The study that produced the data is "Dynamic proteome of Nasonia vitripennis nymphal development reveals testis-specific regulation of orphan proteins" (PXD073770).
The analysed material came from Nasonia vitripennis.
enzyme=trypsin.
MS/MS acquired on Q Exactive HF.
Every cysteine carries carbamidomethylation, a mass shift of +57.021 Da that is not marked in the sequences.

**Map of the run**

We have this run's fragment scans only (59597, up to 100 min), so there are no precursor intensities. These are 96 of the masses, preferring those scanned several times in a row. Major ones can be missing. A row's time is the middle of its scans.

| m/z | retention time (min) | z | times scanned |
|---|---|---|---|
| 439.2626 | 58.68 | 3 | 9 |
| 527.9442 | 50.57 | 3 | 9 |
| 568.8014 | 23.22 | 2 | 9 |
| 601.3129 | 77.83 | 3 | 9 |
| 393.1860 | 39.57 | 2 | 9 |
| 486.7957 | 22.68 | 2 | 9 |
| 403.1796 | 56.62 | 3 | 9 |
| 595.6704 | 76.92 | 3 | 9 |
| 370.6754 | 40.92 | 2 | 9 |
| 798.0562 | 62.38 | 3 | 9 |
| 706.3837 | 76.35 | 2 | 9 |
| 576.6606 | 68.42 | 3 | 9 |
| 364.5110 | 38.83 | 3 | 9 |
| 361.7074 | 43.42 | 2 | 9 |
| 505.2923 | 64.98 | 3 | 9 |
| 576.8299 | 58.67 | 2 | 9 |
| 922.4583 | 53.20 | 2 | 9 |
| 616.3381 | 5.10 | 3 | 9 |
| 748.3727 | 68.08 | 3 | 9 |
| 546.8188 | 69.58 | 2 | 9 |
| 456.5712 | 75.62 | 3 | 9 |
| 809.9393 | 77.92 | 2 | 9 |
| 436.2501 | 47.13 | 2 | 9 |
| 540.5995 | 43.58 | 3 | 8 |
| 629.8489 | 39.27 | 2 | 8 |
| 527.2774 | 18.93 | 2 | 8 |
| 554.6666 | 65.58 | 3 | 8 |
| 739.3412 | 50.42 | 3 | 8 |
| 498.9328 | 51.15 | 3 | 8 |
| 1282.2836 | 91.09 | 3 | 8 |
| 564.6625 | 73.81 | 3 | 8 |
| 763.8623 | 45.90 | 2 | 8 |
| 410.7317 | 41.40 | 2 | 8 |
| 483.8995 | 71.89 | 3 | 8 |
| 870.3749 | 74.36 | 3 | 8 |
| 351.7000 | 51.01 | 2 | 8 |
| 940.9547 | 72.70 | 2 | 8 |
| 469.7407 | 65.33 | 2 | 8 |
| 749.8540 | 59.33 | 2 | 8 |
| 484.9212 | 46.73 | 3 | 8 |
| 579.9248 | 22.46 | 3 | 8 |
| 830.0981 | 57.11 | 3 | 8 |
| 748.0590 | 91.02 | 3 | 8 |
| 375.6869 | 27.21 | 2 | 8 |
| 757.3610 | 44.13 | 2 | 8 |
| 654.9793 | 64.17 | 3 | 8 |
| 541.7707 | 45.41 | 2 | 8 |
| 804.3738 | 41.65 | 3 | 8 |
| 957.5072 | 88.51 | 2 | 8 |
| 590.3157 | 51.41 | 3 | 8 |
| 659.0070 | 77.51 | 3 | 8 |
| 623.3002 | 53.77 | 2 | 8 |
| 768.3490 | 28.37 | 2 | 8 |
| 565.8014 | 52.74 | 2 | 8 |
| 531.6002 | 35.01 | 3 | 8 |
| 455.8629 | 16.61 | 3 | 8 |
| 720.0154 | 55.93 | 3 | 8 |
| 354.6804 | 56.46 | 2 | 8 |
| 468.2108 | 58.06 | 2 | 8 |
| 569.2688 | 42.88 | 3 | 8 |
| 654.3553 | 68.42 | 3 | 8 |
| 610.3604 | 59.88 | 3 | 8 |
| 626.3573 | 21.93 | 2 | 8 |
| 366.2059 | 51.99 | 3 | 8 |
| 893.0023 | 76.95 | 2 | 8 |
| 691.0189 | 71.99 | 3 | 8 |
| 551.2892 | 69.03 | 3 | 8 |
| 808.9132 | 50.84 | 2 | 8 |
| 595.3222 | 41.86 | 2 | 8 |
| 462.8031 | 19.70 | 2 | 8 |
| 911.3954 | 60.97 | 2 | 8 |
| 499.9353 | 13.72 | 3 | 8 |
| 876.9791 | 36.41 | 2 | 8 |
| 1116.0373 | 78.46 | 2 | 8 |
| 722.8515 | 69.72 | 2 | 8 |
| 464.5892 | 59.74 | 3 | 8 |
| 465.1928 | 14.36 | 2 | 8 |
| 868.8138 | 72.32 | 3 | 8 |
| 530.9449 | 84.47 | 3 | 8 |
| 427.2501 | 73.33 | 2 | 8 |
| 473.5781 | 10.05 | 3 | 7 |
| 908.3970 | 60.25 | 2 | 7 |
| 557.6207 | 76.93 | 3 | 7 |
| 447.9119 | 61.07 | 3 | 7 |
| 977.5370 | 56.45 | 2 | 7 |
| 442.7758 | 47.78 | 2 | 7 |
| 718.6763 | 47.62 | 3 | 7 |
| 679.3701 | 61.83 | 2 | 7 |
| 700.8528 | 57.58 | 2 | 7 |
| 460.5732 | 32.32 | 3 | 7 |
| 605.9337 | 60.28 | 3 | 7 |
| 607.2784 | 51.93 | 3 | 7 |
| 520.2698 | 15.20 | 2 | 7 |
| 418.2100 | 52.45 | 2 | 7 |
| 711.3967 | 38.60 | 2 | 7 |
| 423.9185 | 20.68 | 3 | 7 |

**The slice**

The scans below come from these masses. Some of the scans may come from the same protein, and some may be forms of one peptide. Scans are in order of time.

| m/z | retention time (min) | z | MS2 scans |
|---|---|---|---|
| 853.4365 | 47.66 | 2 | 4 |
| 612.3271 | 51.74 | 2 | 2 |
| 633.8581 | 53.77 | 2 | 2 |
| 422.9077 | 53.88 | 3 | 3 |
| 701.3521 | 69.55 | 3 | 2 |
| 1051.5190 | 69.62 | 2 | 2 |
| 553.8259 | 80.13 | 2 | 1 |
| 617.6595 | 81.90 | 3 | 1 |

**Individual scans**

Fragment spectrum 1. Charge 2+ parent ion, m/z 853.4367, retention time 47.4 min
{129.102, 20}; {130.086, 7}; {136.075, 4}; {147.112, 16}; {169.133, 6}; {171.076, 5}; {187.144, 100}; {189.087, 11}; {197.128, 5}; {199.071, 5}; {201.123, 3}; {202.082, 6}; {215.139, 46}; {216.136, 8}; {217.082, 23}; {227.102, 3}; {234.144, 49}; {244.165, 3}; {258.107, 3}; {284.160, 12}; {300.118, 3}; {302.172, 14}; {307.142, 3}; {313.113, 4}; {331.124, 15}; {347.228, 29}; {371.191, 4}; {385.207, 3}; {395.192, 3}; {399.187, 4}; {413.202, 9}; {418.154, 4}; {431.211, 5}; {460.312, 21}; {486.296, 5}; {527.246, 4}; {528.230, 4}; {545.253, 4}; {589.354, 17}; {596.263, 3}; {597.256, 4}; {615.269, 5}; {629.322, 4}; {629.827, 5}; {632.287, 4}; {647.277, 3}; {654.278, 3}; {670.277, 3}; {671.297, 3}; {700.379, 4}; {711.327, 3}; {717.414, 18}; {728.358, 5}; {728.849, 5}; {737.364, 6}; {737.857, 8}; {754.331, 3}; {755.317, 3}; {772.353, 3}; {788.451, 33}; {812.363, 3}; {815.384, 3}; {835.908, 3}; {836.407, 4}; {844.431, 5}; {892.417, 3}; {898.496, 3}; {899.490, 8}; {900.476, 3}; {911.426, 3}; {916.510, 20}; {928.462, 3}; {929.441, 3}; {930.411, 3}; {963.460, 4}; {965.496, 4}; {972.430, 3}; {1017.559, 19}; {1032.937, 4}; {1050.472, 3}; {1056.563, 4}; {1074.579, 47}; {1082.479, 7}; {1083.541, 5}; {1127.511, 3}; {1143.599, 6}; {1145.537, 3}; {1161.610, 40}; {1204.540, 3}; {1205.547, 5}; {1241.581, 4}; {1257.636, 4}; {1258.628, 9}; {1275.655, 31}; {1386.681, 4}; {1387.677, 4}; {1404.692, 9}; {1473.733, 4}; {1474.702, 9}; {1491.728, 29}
Match: TLSENSGTQAQELLSK - high
Protein: T-complex protein 1 subunit theta (100116313, A0A7M7J578)
Annotated peaks: 129.102: y1-H2O | 130.086: y1-NH3 | 147.112: y1 | 187.144: a2 | 189.087: SE-CO internal | 197.128: b2-H2O | 199.071: SE-H2O internal | 201.123: LS internal | 202.082: NS internal | 215.139: b2 | 216.136: y2-H2O | 217.082: SE internal | 234.144: y2 | 258.107: QE internal | 284.160: b3-H2O | 302.172: b3 | 313.113: SEN-H2O internal | 331.124: SEN internal | 347.228: y3 | 371.191: QEL internal | 413.202: b4-H2O | 418.154: SENS internal | 431.211: b4 | 460.312: y4 | 527.246: b5-H2O | 528.230: b5-NH3 | 545.253: b5 | 589.354: y5 | 629.322: y12-H2O²⁺ | 629.827: y12-H2O²⁺ M+1 | 632.287: b6 | 671.297: b7-H2O | 717.414: y6 | 737.364: y14-H2O²⁺ | 737.857: y14-NH3²⁺ | 772.353: b8-H2O | 788.451: y7 | 844.431: parent-H2O²⁺ | 898.496: y8-H2O | 899.490: y8-NH3 | 916.510: y8 | 972.430: b10-NH3 | 1017.559: y9 | 1056.563: y10-H2O | 1074.579: y10 | 1143.599: y11-H2O | 1161.610: y11 | 1257.636: y12-H2O | 1258.628: y12-NH3 | 1275.655: y12 | 1386.681: y13-H2O | 1387.677: y13-NH3 | 1404.692: y13 | 1474.702: y14-NH3 | 1491.728: y14

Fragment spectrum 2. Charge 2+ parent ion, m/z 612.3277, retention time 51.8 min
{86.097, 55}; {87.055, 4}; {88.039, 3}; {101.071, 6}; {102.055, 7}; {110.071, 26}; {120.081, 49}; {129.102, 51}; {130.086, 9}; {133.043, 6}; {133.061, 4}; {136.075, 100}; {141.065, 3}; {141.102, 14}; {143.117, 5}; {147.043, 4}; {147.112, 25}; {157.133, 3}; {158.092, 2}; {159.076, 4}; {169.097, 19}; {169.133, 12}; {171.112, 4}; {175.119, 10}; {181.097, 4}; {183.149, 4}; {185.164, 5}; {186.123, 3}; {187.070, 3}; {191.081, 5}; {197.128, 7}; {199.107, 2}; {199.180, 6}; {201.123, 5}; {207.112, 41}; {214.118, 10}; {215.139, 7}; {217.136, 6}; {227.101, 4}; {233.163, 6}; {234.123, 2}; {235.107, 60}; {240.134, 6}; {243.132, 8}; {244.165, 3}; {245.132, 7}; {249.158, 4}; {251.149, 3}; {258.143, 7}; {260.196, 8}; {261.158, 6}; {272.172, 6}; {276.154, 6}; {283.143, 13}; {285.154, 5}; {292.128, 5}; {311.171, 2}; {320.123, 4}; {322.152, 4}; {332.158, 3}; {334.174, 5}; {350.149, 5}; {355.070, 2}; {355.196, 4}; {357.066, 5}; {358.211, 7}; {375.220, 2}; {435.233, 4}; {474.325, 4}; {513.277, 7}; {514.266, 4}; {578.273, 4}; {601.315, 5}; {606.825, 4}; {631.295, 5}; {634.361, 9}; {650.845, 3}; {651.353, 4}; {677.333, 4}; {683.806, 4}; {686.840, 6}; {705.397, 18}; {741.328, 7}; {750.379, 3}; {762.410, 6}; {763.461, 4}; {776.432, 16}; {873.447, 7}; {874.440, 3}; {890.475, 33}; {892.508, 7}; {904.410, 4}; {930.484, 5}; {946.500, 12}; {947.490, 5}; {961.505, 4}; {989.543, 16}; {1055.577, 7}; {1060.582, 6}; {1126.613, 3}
Match: YAVNAACTILK - high
Protein: T-complex protein 1 subunit theta (100116313, A0A7M7J578)
Annotated peaks: 86.097: Imm-L/I | 87.055: Imm-N | 129.102: y1-H2O | 130.086: y1-NH3 | 133.043: Imm-C(cam) | 136.075: Imm-Y | 143.117: AV-CO internal | 147.112: y1 | 171.112: AV internal | 186.123: VN-CO internal | 197.128: TI-H2O internal | 207.112: a2 | 214.118: VN internal | 215.139: TI internal | 235.107: b2 | 260.196: y2 | 285.154: AVN internal | 334.174: b3 | 474.325: y4 | 634.361: y5 | 705.397: y6 | 776.432: y7 | 873.447: y8-NH3 | 890.475: y8 | 989.543: y9 | 1060.582: y10

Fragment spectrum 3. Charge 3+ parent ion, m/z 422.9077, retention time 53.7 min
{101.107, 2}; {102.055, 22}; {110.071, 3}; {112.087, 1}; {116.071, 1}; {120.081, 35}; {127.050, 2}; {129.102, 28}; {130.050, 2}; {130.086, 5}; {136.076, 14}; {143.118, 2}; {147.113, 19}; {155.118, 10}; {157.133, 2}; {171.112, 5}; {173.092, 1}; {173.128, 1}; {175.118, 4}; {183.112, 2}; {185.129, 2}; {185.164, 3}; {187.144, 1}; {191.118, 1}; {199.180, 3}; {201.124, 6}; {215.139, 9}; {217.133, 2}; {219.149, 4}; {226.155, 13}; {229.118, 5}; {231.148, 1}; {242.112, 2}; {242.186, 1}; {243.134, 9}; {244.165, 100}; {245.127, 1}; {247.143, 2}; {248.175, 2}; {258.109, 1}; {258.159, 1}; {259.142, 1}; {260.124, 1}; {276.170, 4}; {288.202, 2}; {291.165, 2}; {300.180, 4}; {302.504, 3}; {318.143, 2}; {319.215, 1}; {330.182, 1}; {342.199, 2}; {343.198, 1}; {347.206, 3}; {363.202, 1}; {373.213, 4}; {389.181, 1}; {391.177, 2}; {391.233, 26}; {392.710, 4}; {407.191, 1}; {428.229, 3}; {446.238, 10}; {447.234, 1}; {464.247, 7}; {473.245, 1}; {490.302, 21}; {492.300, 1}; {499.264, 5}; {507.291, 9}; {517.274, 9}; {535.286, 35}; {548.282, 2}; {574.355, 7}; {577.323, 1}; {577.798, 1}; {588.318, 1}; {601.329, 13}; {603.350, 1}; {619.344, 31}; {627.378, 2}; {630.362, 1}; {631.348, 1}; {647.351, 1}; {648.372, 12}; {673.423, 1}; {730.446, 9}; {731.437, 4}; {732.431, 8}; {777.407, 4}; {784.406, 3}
Match: KFSTALEVFPK - high
Protein: T-complex protein 1 subunit theta (100116313, A0A7M7J578)
Annotated peaks: 101.107: a1 | 102.055: Imm-E | 120.081: Imm-F | 129.102: y1-H2O | 130.086: y1-NH3 | 147.113: y1 | 157.133: AL-CO internal | 173.092: TA internal | 185.129: AL internal | 201.124: EV-CO internal | 215.139: LE-CO internal | 217.133: FP-CO internal | 219.149: VF-CO internal | 226.155: y2-H2O | 229.118: EV internal | 242.112: STA-H2O internal | 243.134: LE internal | 244.165: y2 | 245.127: FP internal | 247.143: VF internal | 248.175: a2 | 258.159: b2-H2O | 259.142: b2-NH3 | 260.124: STA internal | 276.170: b2 | 342.199: LEV internal | 363.202: b3 | 391.233: y3 | 407.191: FSTA internal | 446.238: b4-H2O | 464.247: b4 | 490.302: y4 | 507.291: a5 | 517.274: b5-H2O | 535.286: b5 | 601.329: y5-H2O | 619.344: y5 | 630.362: b6-H2O | 631.348: b6-NH3 | 648.372: b6 | 732.431: y6 | 777.407: b7
Further peaks fit a co-eluting peptide: LGVGLLSGK, charge 2, m/z 422.27; its peaks: 171.112: b2 | 291.165: y3 | 574.355: y6 | 673.423: y7 | 730.446: y8

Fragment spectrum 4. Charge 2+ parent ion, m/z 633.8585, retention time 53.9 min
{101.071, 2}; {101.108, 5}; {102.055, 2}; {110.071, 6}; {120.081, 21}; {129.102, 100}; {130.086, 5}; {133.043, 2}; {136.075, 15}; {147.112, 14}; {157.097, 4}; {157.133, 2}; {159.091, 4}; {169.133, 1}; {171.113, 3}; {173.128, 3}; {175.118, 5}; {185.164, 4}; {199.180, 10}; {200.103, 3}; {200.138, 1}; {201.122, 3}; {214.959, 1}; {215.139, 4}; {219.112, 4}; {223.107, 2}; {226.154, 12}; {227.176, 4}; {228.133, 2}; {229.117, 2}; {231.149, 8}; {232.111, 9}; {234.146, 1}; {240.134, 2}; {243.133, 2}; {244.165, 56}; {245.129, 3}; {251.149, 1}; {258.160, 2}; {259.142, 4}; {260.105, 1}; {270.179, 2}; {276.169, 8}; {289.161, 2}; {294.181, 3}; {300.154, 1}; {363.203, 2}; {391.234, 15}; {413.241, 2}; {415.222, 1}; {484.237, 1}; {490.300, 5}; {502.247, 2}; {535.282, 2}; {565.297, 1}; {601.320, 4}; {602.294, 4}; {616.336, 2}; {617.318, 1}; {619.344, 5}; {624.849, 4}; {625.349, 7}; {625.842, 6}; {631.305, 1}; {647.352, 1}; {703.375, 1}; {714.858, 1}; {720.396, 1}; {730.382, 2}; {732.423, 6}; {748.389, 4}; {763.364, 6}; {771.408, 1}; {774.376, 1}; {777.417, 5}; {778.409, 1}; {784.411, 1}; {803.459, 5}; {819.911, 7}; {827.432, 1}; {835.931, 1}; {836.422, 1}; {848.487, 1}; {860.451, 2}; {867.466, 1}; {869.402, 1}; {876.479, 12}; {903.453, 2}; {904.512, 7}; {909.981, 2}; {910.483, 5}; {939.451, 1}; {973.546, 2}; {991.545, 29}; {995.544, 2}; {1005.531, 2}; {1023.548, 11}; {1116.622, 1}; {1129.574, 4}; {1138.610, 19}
The same neutral mass as scan 3, in a different charge state and at about the same time. Shared peaks include that scan's b5, b7, y1, y2, y3, y4, y5 and y6.
Match: KFSTALEVFPK - high
Protein: T-complex protein 1 subunit theta (100116313, A0A7M7J578)
Annotated peaks: 101.108: a1 | 102.055: Imm-E | 120.081: Imm-F | 129.102: y1-H2O | 130.086: y1-NH3 | 147.112: y1 | 201.122: EV-CO internal | 215.139: LE-CO internal | 226.154: y2-H2O | 229.117: EV internal | 243.133: LE internal | 244.165: y2 | 245.129: FP internal | 258.160: b2-H2O | 259.142: b2-NH3 | 276.169: b2 | 363.203: b3 | 391.234: y3 | 413.241: ALEV internal | 490.300: y4 | 535.282: b5 | 619.344: y5 | 624.849: parent-H2O²⁺ | 625.349: parent-NH3²⁺ | 732.423: y6 | 777.417: b7 | 803.459: y7 | 848.487: a8 | 876.479: b8 | 904.512: y8 | 991.545: y9 | 1005.531: b9-H2O | 1023.548: b9 | 1138.610: y10

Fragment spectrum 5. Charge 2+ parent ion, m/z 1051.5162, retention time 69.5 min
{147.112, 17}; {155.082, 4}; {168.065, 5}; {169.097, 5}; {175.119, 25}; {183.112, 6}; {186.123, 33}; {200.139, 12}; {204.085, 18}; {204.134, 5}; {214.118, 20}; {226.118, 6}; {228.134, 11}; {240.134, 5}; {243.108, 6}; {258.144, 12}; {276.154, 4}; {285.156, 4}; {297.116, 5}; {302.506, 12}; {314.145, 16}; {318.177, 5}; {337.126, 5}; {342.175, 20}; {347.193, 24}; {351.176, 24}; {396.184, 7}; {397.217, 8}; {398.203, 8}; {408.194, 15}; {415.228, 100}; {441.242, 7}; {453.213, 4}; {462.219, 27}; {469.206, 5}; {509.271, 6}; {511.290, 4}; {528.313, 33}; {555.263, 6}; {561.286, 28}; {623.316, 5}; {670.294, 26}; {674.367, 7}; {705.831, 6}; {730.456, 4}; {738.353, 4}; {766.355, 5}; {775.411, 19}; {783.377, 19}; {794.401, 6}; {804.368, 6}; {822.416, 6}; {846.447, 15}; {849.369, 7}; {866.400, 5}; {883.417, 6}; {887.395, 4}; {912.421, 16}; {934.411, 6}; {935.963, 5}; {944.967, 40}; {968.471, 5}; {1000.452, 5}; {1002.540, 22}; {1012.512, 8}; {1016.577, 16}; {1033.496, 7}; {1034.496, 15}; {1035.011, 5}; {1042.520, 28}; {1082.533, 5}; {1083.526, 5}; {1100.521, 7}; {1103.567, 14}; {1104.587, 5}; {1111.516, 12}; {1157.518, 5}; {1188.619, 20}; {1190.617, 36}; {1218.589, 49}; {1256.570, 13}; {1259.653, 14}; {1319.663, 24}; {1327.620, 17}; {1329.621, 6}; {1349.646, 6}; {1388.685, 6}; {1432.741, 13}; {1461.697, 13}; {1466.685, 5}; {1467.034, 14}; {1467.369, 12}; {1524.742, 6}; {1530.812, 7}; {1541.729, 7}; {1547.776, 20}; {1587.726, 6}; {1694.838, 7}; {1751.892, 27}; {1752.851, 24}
Match: VNHGFDIESTGVATIVDAEK - fairly high
Protein: T-complex protein 1 subunit theta (100116313, A0A7M7J578)
Annotated peaks: 147.112: y1 | 186.123: a2 | 214.118: b2 | 228.134: GVA internal | 258.144: y2-H2O | 276.154: y2 | 347.193: y3 | 351.176: b3 | 408.194: b4 | 462.219: y4 | 555.263: b5 | 561.286: y5 | 670.294: b6 | 674.367: y6 | 705.831: b14-H2O²⁺ | 766.355: b7-NH3 | 775.411: y7 | 783.377: b7 | 846.447: y8 | 912.421: b8 | 935.963: y18-H2O²⁺ | 944.967: y18²⁺ | 1002.540: y10 | 1042.520: parent-H2O²⁺ | 1157.518: b11 | 1190.617: y12 | 1256.570: b12 | 1319.663: y13 | 1327.620: b13 | 1432.741: y14 | 1524.742: b15-NH3 | 1541.729: b15 | 1547.776: y15 | 1694.838: y16 | 1751.892: y17
Further peaks fit a co-eluting peptide: GLLGNANNEPSDDYILPNGK, charge 2, m/z 1051.01; its peaks: 204.134: y2 | 318.177: y3 | 415.228: y4 | 528.313: y5 | 883.417: b9 | 1218.589: y11

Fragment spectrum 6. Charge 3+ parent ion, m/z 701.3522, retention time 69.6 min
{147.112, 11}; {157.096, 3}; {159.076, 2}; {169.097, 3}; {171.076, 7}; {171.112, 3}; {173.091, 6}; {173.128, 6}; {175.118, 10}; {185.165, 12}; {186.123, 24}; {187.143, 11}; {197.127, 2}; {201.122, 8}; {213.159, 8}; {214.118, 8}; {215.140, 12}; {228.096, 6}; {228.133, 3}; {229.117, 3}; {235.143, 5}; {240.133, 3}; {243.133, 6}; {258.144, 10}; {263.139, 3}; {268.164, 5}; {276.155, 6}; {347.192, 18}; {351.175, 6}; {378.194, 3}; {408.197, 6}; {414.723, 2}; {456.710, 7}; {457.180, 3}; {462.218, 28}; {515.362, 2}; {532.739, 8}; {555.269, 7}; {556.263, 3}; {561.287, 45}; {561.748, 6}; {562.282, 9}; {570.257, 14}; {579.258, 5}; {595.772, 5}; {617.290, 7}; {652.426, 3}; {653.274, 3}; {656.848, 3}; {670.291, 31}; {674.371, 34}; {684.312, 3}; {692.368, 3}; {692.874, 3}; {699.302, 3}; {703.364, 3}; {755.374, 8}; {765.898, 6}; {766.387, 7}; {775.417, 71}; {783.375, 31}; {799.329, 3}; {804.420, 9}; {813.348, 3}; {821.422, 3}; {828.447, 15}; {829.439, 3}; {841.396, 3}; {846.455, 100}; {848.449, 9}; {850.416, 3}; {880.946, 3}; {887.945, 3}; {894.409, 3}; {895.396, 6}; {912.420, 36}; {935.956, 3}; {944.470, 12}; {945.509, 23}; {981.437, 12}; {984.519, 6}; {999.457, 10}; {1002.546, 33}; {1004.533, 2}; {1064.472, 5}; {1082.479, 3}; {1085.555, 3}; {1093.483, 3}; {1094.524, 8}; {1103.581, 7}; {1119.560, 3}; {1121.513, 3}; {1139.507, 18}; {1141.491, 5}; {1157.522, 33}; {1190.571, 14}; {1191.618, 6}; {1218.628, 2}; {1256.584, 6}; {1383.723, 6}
Same neutral mass as scan 5, in a different charge state and at about the same time. Recurring here: scan 5's y2, y3, y4, y5, y6, y7, y8 and y10.
Match: VNHGFDIESTGVATIVDAEK - high
Protein: T-complex protein 1 subunit theta (100116313, A0A7M7J578)
Annotated peaks: 147.112: y1 | 157.096: GV internal | 159.076: TG internal | 171.112: VA internal | 173.091: AT internal | 185.165: IV-CO internal | 186.123: a2 | 187.143: TI-CO internal | 197.127: TI-H2O internal | 201.122: DI-CO internal | 213.159: IV internal | 214.118: b2 | 215.140: TI internal | 228.133: GVA internal | 229.117: DI internal | 243.133: IE internal | 258.144: y2-H2O | 276.155: y2 | 347.192: y3 | 351.175: b3 | 408.197: b4 | 414.723: y8-H2O²⁺ | 456.710: b8²⁺ | 457.180: HGFD internal | 462.218: y4 | 555.269: b5 | 561.287: y5 | 570.257: b11-H2O²⁺ | 579.258: b11²⁺ | 653.274: b6-NH3 | 670.291: b6 | 674.371: y6 | 775.417: y7 | 783.375: b7 | 828.447: y8-H2O | 829.439: y8-NH3 | 846.455: y8 | 894.409: b8-H2O | 895.396: b8-NH3 | 912.420: b8 | 935.956: y18-H2O²⁺ | 945.509: y9 | 981.437: b9-H2O | 999.457: b9 | 1002.546: y10 | 1082.479: b10-H2O | 1103.581: y11 | 1139.507: b11-H2O | 1157.522: b11 | 1256.584: b12

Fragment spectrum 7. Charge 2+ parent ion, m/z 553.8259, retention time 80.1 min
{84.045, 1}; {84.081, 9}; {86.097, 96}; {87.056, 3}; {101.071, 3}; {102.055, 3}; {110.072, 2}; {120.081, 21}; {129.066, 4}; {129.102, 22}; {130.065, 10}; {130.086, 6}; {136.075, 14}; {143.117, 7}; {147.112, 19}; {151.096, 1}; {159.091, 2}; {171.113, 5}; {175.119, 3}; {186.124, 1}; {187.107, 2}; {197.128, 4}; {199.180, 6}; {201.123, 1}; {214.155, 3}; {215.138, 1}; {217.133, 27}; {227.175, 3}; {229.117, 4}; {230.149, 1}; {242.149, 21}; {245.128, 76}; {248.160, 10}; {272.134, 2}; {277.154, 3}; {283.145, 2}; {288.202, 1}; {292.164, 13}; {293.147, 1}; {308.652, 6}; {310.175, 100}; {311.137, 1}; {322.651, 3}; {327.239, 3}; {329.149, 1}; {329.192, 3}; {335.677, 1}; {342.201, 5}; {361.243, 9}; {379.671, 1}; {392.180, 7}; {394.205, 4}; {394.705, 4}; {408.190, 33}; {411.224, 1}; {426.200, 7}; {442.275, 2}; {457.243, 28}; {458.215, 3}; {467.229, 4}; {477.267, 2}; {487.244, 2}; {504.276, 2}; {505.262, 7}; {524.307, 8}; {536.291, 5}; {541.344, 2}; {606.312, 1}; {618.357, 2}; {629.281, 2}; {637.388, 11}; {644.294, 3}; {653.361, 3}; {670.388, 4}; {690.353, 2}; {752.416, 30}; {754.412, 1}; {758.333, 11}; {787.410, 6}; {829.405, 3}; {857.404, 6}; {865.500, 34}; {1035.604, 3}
Match: AGILDLYLTK - high
Protein: T-complex protein 1 subunit theta (100116313, A0A7M7J578)
Annotated peaks: 84.081: Imm-K-NH3 | 86.097: Imm-L/I | 101.071: a2 | 129.066: b2 | 129.102: y1-H2O | 130.086: y1-NH3 | 136.075: Imm-Y | 147.112: y1 | 214.155: a3 | 230.149: y2-H2O | 242.149: b3 | 248.160: y2 | 342.201: ILD internal | 361.243: y3 | 392.180: DLY internal | 505.262: LDLY internal | 524.307: y4 | 637.388: y5 | 752.416: y6 | 865.500: y7 | 1035.604: y9

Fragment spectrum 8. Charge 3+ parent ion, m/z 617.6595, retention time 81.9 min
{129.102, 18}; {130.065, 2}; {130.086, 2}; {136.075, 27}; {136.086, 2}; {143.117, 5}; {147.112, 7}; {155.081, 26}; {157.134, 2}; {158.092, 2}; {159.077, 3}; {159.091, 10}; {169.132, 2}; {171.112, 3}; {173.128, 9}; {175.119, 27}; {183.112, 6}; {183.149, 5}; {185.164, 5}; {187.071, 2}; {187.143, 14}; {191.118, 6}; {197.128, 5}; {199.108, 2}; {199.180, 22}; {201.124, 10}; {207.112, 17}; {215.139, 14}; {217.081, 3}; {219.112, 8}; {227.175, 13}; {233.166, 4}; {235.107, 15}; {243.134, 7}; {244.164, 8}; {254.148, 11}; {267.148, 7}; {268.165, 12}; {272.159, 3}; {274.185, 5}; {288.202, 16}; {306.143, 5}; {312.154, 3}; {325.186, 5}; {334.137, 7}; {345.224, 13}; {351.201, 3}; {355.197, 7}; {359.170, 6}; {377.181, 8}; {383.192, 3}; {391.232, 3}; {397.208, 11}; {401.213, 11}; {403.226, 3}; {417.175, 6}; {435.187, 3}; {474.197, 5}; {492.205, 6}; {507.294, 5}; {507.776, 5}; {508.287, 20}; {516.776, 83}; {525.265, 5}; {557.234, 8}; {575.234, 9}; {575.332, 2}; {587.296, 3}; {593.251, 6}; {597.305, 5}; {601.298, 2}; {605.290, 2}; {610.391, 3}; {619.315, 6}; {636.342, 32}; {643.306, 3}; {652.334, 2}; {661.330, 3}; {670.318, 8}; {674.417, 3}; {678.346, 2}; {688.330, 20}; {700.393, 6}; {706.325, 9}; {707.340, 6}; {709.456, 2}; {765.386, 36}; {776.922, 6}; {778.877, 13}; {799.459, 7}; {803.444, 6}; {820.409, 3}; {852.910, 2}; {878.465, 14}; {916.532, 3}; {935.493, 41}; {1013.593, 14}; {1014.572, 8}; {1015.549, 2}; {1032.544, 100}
Match: ISAFADTIPGLEQYAVR - high
Protein: T-complex protein 1 subunit theta (100116313, A0A7M7J578)
Annotated peaks: 136.075: Imm-Y | 143.117: GL-CO internal | 155.081: PG internal | 158.092: y1-NH3 | 159.077: SA internal | 171.112: GL internal | 173.128: a2 | 175.119: y1 | 183.112: b2-H2O | 187.071: AD internal | 187.143: TI-CO internal | 191.118: AF-CO internal | 197.128: TI-H2O internal | 201.124: b2 | 207.112: YA-CO internal | 215.139: TI internal | 217.081: DT internal | 219.112: AF internal | 235.107: YA internal | 243.134: LE internal | 244.164: a3 | 254.148: b3-H2O | 268.165: IPG internal | 272.159: b3 | 274.185: y2 | 306.143: SAF internal | 334.137: FAD internal | 345.224: y3 | 377.181: SAFA internal | 383.192: y6²⁺ | 397.208: PGLE internal | 401.213: b4-H2O | 435.187: FADT internal | 492.205: EQYA internal | 507.776: y9-H2O²⁺ | 508.287: y4 | 516.776: y9²⁺ | 525.265: PGLEQ internal | 605.290: b6 | 619.315: y5-NH3 | 636.342: y5 | 688.330: b7-H2O | 765.386: y6 | 878.465: y7 | 935.493: y8 | 1032.544: y9

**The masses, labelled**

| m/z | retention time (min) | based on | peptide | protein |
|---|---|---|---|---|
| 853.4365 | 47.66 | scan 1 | TLSENSGTQAQELLSK | T-complex protein 1 subunit theta (A0A7M7J578) |
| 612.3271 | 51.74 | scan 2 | YAVNAACTILK | T-complex protein 1 subunit theta (A0A7M7J578) |
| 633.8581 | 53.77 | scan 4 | KFSTALEVFPK | T-complex protein 1 subunit theta (A0A7M7J578) |
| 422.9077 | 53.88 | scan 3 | KFSTALEVFPK | T-complex protein 1 subunit theta (A0A7M7J578) |
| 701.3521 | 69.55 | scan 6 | VNHGFDIESTGVATIVDAEK | T-complex protein 1 subunit theta (A0A7M7J578) |
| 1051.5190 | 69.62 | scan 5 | VNHGFDIESTGVATIVDAEK | T-complex protein 1 subunit theta (A0A7M7J578) |
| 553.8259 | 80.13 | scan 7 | AGILDLYLTK | T-complex protein 1 subunit theta (A0A7M7J578) |
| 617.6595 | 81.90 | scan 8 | ISAFADTIPGLEQYAVR | T-complex protein 1 subunit theta (A0A7M7J578) |

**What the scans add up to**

- Scans 1, 2, 3, 4, 5, 6, 7 and 8: 6 peptides of T-complex protein 1 subunit theta (100116313, A0A7M7J578). These scans cover residues 428-471, 481-510 and 516-526 of its 552 residues.